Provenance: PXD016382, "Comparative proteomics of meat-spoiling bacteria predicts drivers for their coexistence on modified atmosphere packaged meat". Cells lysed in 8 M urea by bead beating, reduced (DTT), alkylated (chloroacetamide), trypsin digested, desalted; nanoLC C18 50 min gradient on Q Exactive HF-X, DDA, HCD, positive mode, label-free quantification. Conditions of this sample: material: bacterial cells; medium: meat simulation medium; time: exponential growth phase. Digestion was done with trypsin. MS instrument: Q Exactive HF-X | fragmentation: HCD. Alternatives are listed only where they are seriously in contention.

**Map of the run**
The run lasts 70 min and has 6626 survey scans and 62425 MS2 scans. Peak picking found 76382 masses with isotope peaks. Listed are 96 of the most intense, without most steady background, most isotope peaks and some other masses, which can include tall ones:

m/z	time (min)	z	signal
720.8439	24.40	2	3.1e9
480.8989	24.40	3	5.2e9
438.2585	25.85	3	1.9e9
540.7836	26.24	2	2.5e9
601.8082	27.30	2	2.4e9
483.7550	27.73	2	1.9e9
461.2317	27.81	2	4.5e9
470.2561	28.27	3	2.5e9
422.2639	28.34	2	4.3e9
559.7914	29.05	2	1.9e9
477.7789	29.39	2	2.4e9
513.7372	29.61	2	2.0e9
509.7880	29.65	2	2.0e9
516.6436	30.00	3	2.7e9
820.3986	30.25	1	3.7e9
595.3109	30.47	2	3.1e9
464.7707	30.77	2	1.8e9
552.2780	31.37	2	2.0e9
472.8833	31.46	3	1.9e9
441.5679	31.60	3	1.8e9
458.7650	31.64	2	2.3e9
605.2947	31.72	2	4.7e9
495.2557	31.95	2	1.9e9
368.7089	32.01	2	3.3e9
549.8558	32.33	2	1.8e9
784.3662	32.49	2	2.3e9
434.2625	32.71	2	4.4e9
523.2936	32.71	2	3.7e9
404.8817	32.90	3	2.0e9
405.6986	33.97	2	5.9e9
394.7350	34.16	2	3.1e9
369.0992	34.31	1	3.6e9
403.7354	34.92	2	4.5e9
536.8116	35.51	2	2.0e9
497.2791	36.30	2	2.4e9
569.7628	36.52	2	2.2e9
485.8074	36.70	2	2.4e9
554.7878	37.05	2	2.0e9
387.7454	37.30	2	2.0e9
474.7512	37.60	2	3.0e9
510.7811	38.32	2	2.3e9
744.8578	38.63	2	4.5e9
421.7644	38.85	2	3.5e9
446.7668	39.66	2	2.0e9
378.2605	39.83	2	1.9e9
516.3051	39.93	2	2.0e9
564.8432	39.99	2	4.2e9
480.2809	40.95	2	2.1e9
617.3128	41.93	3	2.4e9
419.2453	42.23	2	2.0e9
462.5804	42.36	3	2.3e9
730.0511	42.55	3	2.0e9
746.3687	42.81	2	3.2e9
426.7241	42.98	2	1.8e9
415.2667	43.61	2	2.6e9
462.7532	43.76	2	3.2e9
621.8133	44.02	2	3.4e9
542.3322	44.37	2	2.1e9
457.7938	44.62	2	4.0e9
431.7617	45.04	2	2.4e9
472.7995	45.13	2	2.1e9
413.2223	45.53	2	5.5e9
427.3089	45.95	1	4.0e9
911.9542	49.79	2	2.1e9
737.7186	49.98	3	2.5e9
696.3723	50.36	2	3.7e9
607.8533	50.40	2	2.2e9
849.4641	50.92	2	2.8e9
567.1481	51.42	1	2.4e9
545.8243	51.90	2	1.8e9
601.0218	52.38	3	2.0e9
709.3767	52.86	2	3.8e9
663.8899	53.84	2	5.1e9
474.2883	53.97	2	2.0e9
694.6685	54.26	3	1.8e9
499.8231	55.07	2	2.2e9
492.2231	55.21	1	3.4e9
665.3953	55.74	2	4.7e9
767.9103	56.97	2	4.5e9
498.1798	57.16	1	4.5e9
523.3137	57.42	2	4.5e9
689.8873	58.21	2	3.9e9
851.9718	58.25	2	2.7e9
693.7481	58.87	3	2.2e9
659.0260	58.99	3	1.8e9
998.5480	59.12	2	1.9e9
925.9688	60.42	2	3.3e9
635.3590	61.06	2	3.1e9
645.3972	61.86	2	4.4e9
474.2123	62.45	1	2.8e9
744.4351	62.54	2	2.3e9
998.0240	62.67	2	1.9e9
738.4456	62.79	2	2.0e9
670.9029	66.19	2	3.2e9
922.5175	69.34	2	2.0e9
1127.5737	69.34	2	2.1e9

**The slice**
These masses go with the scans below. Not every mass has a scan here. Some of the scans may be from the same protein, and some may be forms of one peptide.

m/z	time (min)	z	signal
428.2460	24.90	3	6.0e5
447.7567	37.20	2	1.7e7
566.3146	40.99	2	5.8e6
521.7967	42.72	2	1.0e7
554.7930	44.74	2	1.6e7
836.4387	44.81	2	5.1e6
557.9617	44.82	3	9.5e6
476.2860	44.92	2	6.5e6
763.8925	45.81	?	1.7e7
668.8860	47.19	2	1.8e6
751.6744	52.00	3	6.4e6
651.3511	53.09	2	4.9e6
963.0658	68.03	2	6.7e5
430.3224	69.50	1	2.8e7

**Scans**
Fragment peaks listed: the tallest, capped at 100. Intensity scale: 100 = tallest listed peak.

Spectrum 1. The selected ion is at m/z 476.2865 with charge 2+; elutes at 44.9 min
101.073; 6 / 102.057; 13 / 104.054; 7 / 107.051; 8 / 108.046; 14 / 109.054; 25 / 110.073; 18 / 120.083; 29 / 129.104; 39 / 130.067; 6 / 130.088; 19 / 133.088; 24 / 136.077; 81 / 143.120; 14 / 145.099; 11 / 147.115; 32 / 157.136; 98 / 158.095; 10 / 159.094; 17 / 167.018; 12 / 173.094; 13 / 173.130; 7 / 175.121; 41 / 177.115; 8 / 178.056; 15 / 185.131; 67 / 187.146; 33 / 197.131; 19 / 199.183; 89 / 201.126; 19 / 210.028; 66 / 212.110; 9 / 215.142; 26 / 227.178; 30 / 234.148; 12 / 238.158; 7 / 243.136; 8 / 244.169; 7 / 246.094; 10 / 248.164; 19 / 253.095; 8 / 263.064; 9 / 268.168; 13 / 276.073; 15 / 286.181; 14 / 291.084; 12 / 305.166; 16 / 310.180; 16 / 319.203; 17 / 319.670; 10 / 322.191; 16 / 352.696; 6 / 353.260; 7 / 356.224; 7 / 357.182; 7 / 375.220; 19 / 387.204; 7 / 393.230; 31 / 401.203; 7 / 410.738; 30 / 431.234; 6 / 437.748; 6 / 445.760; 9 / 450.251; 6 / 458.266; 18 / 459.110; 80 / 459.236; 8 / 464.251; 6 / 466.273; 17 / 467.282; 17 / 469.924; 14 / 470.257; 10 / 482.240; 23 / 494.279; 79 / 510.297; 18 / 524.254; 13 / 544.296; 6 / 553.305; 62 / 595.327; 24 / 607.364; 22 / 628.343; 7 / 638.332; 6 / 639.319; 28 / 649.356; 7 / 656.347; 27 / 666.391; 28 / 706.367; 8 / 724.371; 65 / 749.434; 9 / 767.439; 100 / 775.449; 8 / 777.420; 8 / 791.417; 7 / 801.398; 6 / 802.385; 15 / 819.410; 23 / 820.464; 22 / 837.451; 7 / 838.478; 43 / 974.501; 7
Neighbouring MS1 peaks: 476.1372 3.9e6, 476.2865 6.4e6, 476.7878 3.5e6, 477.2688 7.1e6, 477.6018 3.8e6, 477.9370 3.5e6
Proposed peptide: LATLSFATK
Conf.: confident, 99%
Protein: DUF1836 domain-containing protein (RAK27_07625, A0AAW9K8C7)
Fragment assignments: y7 (767.439) | a2 (157.136) | b2 (185.131) | y5 (553.305) | y8 (838.478) | y1-H2O (129.104) | y1 (147.115) | y8-H2O++ (410.738) | imm. F (120.083) | y6 (666.391) | y8-H2O (820.464) | y2 (248.164) | y7-H2O++ (375.220) | y1-NH3 (130.088) | y4 (466.273) | p-H2O++ (467.282) | y3 (319.203) | b3 (286.181) | b3-H2O (268.168) | y7-H2O (749.434)
Looks chimeric with: QLREEYLTAFR, charge 3, m/z 475.93; its peaks: y1 (175.121) | y2 (322.191) | y3 (393.230) | y4 (494.279) | y5 (607.364) | b5 (656.347) | b6 (819.410)

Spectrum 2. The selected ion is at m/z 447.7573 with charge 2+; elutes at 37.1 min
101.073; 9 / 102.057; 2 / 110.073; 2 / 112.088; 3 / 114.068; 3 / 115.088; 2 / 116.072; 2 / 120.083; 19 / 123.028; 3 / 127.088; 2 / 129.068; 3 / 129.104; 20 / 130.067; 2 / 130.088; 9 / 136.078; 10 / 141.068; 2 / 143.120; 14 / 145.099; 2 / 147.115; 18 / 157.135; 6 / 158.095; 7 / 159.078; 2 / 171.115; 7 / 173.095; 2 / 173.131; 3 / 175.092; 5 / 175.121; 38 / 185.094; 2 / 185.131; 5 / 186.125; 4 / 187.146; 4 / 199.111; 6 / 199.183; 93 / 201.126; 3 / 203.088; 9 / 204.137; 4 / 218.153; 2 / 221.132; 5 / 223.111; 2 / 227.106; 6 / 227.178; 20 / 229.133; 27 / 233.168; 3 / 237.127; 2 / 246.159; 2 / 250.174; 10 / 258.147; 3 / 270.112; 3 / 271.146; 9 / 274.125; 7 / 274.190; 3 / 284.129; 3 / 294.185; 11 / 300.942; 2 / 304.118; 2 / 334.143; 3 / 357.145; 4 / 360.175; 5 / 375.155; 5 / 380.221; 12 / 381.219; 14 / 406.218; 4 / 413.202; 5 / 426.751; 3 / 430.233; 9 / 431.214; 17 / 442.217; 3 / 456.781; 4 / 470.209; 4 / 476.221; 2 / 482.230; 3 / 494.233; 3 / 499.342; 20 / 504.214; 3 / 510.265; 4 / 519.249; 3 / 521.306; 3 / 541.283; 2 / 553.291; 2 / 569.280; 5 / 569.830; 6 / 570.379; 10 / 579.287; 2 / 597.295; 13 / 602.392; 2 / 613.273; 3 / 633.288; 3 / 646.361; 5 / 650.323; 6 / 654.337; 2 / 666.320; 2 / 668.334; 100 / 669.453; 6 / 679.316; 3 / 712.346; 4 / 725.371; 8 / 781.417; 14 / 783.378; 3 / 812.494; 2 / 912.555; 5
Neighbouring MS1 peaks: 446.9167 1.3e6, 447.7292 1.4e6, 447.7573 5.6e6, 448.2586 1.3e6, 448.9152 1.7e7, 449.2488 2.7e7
Proposed peptide: LIASESFK
Conf.: confident, 99%
Protein: Hemolysin family protein (RAK27_03580, A0AAW9JMC5)
Fragment assignments: y6 (668.334) | a2 (199.183) | y1-H2O (129.104) | b2 (227.178) | imm. F (120.083) | y1 (147.115) | y7 (781.417) | y3 (381.219) | y5 (597.295) | y2 (294.185) | y1-NH3 (130.088) | y6-H2O (650.323) | int. ASES (375.155) | y4 (510.265) | int. AS (159.078) | int. AS-H2O (141.068) | imm. E (102.057) | int. SES (304.118) | y5-H2O (579.287)
Looks chimeric with: IAVMYDGK, charge 2, m/z 448.74; its peaks: b2 (185.131) | y2 (204.137) | y4 (482.230) | y5 (613.273) | y6 (712.346) | y7 (783.378)

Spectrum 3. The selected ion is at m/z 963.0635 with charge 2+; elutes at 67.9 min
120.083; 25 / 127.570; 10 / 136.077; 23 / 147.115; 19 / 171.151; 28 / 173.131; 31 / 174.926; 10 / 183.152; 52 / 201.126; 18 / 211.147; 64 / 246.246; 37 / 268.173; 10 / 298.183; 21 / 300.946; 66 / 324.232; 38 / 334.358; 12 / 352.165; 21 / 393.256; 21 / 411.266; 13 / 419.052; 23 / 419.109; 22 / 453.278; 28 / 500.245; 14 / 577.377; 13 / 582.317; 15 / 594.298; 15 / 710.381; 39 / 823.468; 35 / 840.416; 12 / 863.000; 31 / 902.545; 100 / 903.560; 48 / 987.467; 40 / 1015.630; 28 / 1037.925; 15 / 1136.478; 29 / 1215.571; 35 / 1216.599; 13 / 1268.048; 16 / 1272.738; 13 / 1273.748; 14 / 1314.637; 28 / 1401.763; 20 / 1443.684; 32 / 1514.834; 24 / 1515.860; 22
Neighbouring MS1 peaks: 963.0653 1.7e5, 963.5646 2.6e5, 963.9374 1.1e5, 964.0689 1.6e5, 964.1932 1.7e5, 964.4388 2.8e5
Proposed peptide: SIPILEEQIPIDFLAVK
Conf.: confident, 99%
Protein: DUF1836 domain-containing protein (RAK27_07625, A0AAW9K8C7)
Fragment assignments: y8 (902.545) | int. PILEEQ (710.381) | int. IPI (324.232) | a2 (173.131) | y15++ (863.000) | y9 (1015.630) | int. PILE (453.278) | imm. F (120.083) | b3 (298.183) | b4-H2O (393.256) | y12 (1401.763) | y1 (147.115) | b2 (201.126) | int. PILEE (582.317) | y11 iso1 (1273.748) | y11 (1272.738) | b4 (411.266) | y5 (577.377)

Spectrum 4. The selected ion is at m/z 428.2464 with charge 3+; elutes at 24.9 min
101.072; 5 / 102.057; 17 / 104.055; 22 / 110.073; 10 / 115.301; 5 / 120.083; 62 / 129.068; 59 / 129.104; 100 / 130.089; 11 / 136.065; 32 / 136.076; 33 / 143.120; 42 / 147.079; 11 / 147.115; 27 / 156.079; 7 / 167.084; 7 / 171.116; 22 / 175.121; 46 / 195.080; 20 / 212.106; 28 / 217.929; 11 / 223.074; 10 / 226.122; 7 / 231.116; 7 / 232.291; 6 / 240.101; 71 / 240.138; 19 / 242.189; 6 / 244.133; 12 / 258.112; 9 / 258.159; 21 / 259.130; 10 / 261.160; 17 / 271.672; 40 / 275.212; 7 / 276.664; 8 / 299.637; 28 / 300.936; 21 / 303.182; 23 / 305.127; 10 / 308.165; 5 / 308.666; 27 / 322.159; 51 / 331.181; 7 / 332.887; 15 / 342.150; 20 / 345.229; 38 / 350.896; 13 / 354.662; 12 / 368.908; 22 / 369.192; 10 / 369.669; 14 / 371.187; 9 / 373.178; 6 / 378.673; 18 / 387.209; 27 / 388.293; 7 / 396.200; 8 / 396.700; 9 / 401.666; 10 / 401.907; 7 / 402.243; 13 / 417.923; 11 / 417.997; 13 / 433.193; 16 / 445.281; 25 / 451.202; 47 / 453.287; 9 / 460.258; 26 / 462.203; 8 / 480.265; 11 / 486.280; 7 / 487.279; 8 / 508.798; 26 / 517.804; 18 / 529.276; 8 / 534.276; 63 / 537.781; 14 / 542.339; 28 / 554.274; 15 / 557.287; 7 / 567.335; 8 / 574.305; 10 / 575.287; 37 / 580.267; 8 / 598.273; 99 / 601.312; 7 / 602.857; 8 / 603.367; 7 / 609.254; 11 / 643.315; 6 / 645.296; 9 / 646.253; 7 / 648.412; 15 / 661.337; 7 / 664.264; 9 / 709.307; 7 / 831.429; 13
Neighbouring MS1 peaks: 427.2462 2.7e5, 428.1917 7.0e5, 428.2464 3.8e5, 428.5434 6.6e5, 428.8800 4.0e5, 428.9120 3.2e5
Proposed peptide: no reliable match

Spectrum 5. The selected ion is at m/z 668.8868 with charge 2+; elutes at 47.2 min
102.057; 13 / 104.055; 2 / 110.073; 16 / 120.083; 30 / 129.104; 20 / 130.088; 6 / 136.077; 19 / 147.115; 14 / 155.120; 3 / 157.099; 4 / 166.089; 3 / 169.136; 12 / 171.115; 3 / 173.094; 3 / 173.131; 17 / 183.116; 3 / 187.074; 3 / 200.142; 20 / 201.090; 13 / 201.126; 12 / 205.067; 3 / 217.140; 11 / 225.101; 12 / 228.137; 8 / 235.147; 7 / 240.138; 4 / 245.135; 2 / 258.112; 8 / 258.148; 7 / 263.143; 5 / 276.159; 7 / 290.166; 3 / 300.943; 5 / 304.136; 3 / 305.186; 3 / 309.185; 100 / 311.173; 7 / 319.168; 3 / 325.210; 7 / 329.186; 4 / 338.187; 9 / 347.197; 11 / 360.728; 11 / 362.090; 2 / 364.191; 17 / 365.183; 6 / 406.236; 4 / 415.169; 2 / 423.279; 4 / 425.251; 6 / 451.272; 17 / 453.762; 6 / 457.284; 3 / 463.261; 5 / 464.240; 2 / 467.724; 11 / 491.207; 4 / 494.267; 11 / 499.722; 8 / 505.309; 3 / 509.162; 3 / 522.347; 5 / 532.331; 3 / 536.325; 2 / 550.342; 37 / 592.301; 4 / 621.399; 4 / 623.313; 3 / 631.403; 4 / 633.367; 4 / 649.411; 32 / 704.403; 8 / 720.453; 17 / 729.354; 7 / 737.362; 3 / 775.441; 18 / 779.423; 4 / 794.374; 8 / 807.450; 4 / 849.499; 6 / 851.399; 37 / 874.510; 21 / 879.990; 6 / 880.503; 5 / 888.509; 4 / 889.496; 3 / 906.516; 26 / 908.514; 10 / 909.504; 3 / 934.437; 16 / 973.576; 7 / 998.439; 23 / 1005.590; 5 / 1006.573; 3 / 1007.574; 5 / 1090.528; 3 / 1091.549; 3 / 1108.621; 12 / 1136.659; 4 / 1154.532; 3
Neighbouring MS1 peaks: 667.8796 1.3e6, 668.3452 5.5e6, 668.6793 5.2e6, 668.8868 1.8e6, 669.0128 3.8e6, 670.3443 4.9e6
Proposed peptide: SLYVVAAQVTGTK
Conf.: confident, 99%
Protein: DUF1836 domain-containing protein (RAK27_07625, A0AAW9K8C7)
Fragment assignments: y9 (874.510) | y1-H2O (129.104) | imm. Y (136.077) | y8 (775.441) | b3 (364.191) | a2 (173.131) | y1 (147.115) | b2 (201.126) | b7 (704.403) | y10 (973.576) | y1-NH3 (130.088) | b4 (463.261) | y4 (406.236) | b6 (633.367) | y3 (305.186) | y5 (505.309) | b2-H2O (183.116)
Looks chimeric with: HSLIVVAEGVM[Oxidation]GGNEFAEK, charge 3, m/z 668.34; its peaks: b2 (225.101) | y2 (276.159) | b3 (338.187) | y3 (347.197) | b4 (451.272) | y4 (494.267) | b5 (550.342) | y5 (623.313) | b6 (649.411) | b7 (720.453) | y7 (794.374) | b8 (849.499) | y8 (851.399) | b9 (906.516) | y9 (998.439) | b10 (1005.590) | y11 (1154.532)

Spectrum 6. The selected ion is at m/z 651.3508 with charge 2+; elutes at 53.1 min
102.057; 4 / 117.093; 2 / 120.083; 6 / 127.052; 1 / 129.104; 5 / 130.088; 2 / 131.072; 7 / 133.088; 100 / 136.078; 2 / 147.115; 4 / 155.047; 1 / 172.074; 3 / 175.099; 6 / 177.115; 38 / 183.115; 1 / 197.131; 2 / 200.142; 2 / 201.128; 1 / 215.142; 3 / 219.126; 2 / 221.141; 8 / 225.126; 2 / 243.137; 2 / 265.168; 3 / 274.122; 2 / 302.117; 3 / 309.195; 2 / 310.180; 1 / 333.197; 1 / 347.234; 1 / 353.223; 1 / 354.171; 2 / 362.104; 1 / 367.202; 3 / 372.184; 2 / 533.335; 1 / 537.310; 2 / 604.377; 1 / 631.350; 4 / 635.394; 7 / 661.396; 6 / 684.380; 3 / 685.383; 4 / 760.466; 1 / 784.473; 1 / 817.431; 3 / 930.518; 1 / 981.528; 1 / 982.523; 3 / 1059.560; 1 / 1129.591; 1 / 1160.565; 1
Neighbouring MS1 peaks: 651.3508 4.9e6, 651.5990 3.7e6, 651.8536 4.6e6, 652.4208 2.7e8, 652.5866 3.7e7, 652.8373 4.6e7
Proposed peptide: ELELWGQGLEK
Conf.: fairly confident, 90%
Protein: DUF1836 domain-containing protein (RAK27_07625, A0AAW9K8C7)
Fragment assignments: y1-H2O (129.104) | a1 (102.057) | y1 (147.115) | y6 (631.350) | y7 (817.431) | a2 (215.142) | b2 (243.137) | b3 (372.184) | y1-NH3 (130.088) | b3-H2O (354.171) | b2-H2O (225.126) | y8 (930.518) | y9 (1059.560)

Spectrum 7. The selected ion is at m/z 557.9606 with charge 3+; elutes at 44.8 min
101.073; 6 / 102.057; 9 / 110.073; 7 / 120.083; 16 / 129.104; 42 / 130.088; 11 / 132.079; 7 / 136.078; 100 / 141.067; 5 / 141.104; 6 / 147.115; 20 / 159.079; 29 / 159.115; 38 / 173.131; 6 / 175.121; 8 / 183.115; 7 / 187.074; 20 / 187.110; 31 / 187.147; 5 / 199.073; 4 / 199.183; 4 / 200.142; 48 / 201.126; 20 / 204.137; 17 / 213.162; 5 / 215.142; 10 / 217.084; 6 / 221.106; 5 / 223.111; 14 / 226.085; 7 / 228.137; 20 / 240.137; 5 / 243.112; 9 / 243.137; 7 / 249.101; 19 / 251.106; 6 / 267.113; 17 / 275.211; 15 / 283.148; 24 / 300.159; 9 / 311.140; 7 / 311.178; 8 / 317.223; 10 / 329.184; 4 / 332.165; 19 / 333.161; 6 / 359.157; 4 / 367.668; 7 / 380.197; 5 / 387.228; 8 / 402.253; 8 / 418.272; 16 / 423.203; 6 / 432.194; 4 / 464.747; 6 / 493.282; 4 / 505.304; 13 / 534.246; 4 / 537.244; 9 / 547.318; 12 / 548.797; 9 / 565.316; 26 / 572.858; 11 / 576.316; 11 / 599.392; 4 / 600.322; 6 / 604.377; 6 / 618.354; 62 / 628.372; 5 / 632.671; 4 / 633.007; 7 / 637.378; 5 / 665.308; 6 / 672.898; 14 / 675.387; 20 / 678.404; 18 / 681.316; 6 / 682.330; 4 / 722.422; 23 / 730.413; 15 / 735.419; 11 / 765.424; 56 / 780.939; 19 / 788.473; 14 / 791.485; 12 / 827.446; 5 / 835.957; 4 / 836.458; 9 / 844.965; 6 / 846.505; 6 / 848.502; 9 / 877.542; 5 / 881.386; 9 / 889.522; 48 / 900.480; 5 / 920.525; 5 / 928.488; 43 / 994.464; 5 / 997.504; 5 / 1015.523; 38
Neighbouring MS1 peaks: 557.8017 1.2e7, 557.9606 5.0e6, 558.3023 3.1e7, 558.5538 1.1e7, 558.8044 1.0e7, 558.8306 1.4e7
Proposed peptide: HGDINQSELLYLNR
Conf.: confident, 99%
Protein: Hemolysin family protein (RAK27_03580, A0AAW9JMC5)
Fragment assignments: imm. Y (136.078) | y4 (565.316) | y5 (678.404) | y6 (791.485) | b8 (881.386) | b5 (537.244) | imm. E (102.057) | y3 (402.253) | y1 (175.121) | b7-H2O++ (367.668) | imm. H (110.073) | b4 (423.203) | imm. Q (101.073) | b6 (665.308) | b6++ (333.161) | b9 (994.464) | y7 (920.525) | b8-H2O++ (432.194)
Looks chimeric with: VSYFAETIGK, charge 2, m/z 557.80; its peaks: y1 (147.115) | b2 (187.110) | y2 (204.137) | y3 (317.223) | y4 (418.272) | y5 (547.318) | y6 (618.354) | y7 (765.424) | y8 (928.488) | y9 (1015.523)

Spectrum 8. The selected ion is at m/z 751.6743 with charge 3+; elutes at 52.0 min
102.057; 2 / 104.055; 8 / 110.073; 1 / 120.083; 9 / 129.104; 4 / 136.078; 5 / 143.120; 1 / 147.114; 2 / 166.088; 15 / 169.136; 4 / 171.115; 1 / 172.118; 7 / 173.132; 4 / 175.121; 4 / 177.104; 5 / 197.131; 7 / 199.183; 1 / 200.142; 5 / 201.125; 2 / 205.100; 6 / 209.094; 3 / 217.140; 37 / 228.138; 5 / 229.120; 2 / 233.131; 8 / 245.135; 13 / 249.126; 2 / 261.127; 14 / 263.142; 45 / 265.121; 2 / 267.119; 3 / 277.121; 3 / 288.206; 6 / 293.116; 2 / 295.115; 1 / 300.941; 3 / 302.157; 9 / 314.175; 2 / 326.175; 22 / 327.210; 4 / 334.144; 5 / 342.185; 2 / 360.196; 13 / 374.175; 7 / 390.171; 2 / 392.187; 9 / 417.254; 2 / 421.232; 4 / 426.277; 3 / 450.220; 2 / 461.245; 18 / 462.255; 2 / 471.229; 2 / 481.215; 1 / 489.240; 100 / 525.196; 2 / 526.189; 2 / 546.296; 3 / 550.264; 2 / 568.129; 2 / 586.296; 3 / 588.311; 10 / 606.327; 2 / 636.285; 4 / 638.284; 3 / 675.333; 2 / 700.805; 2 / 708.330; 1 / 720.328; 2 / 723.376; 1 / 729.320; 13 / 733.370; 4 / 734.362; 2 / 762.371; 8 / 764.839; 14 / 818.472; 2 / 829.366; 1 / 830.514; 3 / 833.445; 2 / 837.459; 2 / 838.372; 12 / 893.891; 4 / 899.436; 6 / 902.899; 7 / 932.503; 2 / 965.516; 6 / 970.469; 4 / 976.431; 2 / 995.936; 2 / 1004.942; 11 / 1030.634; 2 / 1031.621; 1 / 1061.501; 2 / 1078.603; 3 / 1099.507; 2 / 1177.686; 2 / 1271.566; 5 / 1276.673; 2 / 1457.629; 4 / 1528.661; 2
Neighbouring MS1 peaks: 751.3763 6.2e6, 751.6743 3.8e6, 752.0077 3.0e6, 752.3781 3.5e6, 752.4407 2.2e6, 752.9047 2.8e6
Proposed peptide: MLGFEFAGEGDEAHSEEELR
Conf.: confident, 99%
Protein: Hemolysin family protein (RAK27_03580, A0AAW9JMC5)
Fragment assignments: a2 (217.140) | y14++ (764.839) | y13++ (729.320) | b2 (245.135) | y15++ (838.372) | y18++ (1004.942) | imm. F (120.083) | b3 (302.157) | imm. M (104.055) | y6 (762.371) | y16++ (902.899) | y7 (899.436) | y2 (288.206) | y11 (1271.566) | int. GFE (334.144) | y11++ (636.285) | y1 (175.121) | y16-H2O++ (893.891) | y13 (1457.629) | y8 (970.469) | y4 (546.296) | y14 (1528.661) | y17++ (976.431) | y9 (1099.507) | y7++ (450.220) | y3 (417.254) | y12++ (700.805) | y18-H2O++ (995.936) | y5 (675.333) | y9++ (550.264) | imm. E (102.057) | imm. H (110.073) | y15-H2O++ (829.366) | int. GFEF (481.215)

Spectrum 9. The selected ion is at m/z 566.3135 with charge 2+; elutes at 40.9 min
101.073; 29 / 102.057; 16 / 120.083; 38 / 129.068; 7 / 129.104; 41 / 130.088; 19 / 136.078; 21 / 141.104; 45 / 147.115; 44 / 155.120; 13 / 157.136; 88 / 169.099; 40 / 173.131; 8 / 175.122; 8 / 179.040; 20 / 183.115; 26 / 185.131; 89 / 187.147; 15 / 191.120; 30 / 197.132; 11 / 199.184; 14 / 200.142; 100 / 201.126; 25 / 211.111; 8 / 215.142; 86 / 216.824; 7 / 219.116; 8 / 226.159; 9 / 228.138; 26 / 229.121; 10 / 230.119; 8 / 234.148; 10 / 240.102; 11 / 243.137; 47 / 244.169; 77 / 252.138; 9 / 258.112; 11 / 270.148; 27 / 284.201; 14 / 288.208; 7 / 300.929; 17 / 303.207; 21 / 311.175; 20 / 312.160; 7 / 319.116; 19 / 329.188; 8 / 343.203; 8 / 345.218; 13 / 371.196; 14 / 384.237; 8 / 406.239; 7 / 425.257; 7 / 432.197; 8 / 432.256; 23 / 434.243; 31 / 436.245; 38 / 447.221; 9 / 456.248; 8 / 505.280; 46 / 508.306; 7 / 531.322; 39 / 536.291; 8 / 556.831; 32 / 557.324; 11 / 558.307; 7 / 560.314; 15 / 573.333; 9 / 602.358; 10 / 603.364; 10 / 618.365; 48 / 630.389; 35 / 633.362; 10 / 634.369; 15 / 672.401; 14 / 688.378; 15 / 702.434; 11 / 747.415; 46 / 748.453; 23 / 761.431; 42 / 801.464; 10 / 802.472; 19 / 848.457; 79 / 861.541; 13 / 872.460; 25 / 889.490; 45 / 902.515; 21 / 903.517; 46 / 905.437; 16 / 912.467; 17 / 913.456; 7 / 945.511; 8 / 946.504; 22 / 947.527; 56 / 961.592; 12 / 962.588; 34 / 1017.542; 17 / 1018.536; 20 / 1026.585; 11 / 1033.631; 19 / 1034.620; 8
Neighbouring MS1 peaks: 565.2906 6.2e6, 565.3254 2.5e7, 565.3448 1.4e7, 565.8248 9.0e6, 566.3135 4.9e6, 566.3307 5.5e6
Proposed peptide: LEQMVVEGVK
Conf.: confident, 99%
Protein: Hemolysin family protein (RAK27_03580, A0AAW9JMC5)
Fragment assignments: a2 (215.142) | b2 (243.137) | y8 (889.490) | y1 (147.115) | y7 (761.431) | y1-H2O (129.104) | y5 (531.322) | y8-H2O++ (436.245) | y6 (630.389) | imm. Q (101.073) | y8-NH3 (872.460) | y3 (303.207) | y9 (1018.536) | y1-NH3 (130.088) | imm. E (102.057) | b3 (371.196) | a3 (343.203)
Looks chimeric with: AIVTEIAGTTR, charge 2, m/z 566.33; its peaks: y1 (175.122) | b2 (185.131) | b3 (284.201) | y4 (434.243) | y5 (505.280) | y6 (618.365) | y8 (848.457) | y9 (947.527)

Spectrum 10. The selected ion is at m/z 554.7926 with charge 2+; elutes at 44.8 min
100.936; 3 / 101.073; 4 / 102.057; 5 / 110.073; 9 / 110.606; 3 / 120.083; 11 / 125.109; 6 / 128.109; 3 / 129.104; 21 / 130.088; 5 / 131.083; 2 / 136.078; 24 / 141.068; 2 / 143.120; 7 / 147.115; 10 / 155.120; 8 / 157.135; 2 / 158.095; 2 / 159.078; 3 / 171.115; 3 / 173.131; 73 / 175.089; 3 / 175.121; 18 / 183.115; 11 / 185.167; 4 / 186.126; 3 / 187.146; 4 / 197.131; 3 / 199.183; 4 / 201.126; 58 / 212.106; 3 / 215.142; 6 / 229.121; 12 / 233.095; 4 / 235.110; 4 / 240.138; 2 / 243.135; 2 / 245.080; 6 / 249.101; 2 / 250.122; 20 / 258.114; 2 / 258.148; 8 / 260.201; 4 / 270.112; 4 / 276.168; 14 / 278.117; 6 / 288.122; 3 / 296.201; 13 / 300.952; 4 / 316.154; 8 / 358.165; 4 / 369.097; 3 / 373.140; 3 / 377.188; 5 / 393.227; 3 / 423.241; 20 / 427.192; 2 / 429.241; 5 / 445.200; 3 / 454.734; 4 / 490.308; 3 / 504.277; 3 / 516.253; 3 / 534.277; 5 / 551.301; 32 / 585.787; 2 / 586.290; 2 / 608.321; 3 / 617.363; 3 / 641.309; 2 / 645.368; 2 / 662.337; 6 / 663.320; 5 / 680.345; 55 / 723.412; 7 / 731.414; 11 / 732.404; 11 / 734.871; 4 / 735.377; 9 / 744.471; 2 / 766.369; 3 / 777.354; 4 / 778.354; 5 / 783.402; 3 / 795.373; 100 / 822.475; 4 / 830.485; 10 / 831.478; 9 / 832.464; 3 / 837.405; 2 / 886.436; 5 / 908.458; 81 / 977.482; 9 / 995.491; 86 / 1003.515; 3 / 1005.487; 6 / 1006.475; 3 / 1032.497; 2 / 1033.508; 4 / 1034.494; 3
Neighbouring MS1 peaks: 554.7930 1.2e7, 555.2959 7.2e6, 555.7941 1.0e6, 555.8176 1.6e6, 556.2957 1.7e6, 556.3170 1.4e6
Proposed peptide: LSLDEQFTR
Conf.: confident, 99%
Protein: Hemolysin family protein (RAK27_03580, A0AAW9JMC5)
Fragment assignments: y6 (795.373) | y8 (995.491) | y7 (908.458) | a2 (173.131) | b2 (201.126) | y5 (680.345) | y4 (551.301) | y3 (423.241) | y1 (175.121) | y2 (276.168) | b3-H2O (296.201) | int. LD (229.121) | b2-H2O (183.115) | imm. F (120.083) | y8-H2O (977.482) | int. SLD (316.154) | y5-H2O (662.337) | int. DE (245.080) | imm. E (102.057) | int. QFT (377.188) | y5-NH3 (663.320) | b4 (429.241) | y6-NH3 (778.354) | y4-NH3 (534.277) | y7++ (454.734) | imm. Q (101.073) | int. LDE (358.165) | int. DEQ (373.140) | int. SLDE (445.200) | y1-NH3 (158.095) | int. EQ (258.114)

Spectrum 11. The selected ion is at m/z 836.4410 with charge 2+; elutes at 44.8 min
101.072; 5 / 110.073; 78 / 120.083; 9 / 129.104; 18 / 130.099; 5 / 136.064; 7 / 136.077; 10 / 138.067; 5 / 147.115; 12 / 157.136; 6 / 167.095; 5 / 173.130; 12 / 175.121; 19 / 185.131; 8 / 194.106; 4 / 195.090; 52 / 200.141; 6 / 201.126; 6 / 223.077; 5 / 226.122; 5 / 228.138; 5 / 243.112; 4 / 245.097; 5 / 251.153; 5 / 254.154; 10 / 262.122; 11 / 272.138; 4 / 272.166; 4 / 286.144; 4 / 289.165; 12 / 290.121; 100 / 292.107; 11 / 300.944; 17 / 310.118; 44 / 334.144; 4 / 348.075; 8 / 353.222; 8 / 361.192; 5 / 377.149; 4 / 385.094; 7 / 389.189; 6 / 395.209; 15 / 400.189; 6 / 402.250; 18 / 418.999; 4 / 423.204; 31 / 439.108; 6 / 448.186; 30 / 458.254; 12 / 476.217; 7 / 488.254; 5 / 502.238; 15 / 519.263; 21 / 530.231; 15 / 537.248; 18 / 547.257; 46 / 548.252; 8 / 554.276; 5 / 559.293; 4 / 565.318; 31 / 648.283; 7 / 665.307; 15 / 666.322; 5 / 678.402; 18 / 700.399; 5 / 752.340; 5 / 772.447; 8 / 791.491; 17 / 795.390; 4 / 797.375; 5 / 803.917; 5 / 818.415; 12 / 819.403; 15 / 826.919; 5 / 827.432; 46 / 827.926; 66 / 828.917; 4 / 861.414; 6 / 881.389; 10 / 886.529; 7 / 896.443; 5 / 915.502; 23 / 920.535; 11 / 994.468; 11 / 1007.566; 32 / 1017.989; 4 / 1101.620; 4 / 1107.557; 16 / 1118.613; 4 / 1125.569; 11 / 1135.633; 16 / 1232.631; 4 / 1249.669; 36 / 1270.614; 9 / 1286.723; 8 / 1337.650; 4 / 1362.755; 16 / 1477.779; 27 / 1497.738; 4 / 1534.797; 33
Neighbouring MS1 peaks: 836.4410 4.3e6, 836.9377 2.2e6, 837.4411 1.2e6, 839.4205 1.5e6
The same neutral mass as scan 7, at another charge and at about the same time. Recurring here: scan 7's b8, b9, y1, y3, y4, y5, y6 and y7.
Proposed peptide: HGDINQSELLYLNR
Conf.: confident, 99%
Protein: Hemolysin family protein (RAK27_03580, A0AAW9JMC5)
Fragment assignments: imm. H (110.073) | p-NH3++ (827.926) | b2 (195.090) | p-H2O++ (827.432) | b3 (310.118) | y10 (1249.669) | y13 (1534.797) | y8 (1007.566) | b4 (423.204) | y4 (565.318) | y12 (1477.779) | y1 (175.121) | b5 (537.248) | y5 (678.402) | y3 (402.250) | y6 (791.491) | y9 (1135.633) | y11 (1362.755) | b10 (1107.557) | a4 (395.209) | b6 (665.307) | y2 (289.165) | y7 (920.535) | b9 (994.468) | b3-H2O (292.107) | imm. Y (136.077) | b8 (881.389) | b11 (1270.614) | b6-NH3 (648.283) | int. IN-CO (200.141) | int. GDIN (400.189) | int. IN (228.138) | imm. Q (101.072) | a2 (167.095) | b10++ (554.276) | b7 (752.340) | y2-NH3 (272.138) | b13 (1497.738) | y10-NH3 (1232.631) | int. NQ (243.112) | int. GDI (286.144)

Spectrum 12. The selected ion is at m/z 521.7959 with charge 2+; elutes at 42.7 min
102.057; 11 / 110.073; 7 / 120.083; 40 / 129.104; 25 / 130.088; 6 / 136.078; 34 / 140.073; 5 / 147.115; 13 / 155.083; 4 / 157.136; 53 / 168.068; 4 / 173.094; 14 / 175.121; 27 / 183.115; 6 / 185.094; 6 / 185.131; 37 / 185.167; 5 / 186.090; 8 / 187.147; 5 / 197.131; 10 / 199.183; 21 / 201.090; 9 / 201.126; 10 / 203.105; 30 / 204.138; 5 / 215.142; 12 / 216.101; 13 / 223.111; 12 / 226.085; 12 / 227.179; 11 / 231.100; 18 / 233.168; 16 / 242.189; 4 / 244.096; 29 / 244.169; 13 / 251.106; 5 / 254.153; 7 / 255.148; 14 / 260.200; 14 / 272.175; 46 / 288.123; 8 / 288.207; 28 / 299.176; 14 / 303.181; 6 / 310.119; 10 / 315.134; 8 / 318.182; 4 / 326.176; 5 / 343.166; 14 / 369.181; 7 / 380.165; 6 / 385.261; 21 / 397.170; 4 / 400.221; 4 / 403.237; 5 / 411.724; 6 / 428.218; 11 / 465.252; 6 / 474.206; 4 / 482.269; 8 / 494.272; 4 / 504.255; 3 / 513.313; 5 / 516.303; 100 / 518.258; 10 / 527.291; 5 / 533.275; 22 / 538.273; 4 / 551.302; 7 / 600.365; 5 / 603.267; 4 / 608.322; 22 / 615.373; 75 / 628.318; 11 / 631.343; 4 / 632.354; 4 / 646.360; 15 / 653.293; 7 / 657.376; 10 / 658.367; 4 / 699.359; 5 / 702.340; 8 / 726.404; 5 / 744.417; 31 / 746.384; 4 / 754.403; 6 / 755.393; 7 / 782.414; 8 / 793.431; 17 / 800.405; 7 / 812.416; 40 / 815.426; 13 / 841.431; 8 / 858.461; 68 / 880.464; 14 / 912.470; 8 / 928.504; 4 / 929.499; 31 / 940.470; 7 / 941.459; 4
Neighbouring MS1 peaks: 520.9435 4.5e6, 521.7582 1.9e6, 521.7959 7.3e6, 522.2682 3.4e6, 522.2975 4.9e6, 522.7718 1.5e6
Proposed peptide: LANEVMIPR
Conf.: confident, 99%
Protein: Hemolysin family protein (RAK27_03580, A0AAW9JMC5)
Fragment assignments: y4 (516.303) | y5 (615.373) | y7 (858.461) | a2 (157.136) | y2 (272.175) | b2 (185.131) | y8 (929.499) | y6 (744.417) | y1 (175.121) | y3 (385.261) | b3 (299.176) | int. NEV (343.166) | y2-NH3 (255.148) | imm. E (102.057) | b4 (428.218) | int. ANE (315.134) | y7-NH3 (841.431) | y8-NH3 (912.470) | y8++ (465.252) | b5 (527.291) | y6-H2O (726.404) | int. NEVM (474.206)
Looks chimeric with: TEGFGGFTAR, charge 2, m/z 521.76; its peaks: b2 (231.100) | b3 (288.123) | y5 (551.302) | y6 (608.322) | y7 (755.393) | y8 (812.416) | y9 (941.459)

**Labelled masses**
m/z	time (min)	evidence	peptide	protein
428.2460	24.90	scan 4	unlabelled	-
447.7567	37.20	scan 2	LIASESFK	Hemolysin family protein (A0AAW9JMC5)
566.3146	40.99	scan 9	LEQMVVEGVK	Hemolysin family protein (A0AAW9JMC5)
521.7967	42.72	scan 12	LANEVMIPR	Hemolysin family protein (A0AAW9JMC5)
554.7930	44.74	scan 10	LSLDEQFTR	Hemolysin family protein (A0AAW9JMC5)
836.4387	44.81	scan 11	HGDINQSELLYLNR	Hemolysin family protein (A0AAW9JMC5)
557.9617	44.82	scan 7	HGDINQSELLYLNR	Hemolysin family protein (A0AAW9JMC5)
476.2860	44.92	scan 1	LATLSFATK	DUF1836 domain-containing protein (A0AAW9K8C7)
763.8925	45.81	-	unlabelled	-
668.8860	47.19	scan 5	SLYVVAAQVTGTK	DUF1836 domain-containing protein (A0AAW9K8C7)
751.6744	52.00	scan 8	MLGFEFAGEGDEAHSEEELR	Hemolysin family protein (A0AAW9JMC5)
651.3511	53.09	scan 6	ELELWGQGLEK	DUF1836 domain-containing protein (A0AAW9K8C7)
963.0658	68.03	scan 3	SIPILEEQIPIDFLAVK	DUF1836 domain-containing protein (A0AAW9K8C7)
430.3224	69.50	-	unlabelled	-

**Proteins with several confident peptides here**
- Scans 1, 3, 5 and 6: 4 peptides of DUF1836 domain-containing protein (RAK27_07625, A0AAW9K8C7). These scans cover residues 7-17 and 128-166 of its 188 residues.
- Scans 2, 7, 8, 9, 10, 11 and 12: 6 peptides of Hemolysin family protein (RAK27_03580, A0AAW9JMC5). These scans cover residues 35-44, 167-208, 216-224 and 242-250 of its 434 residues.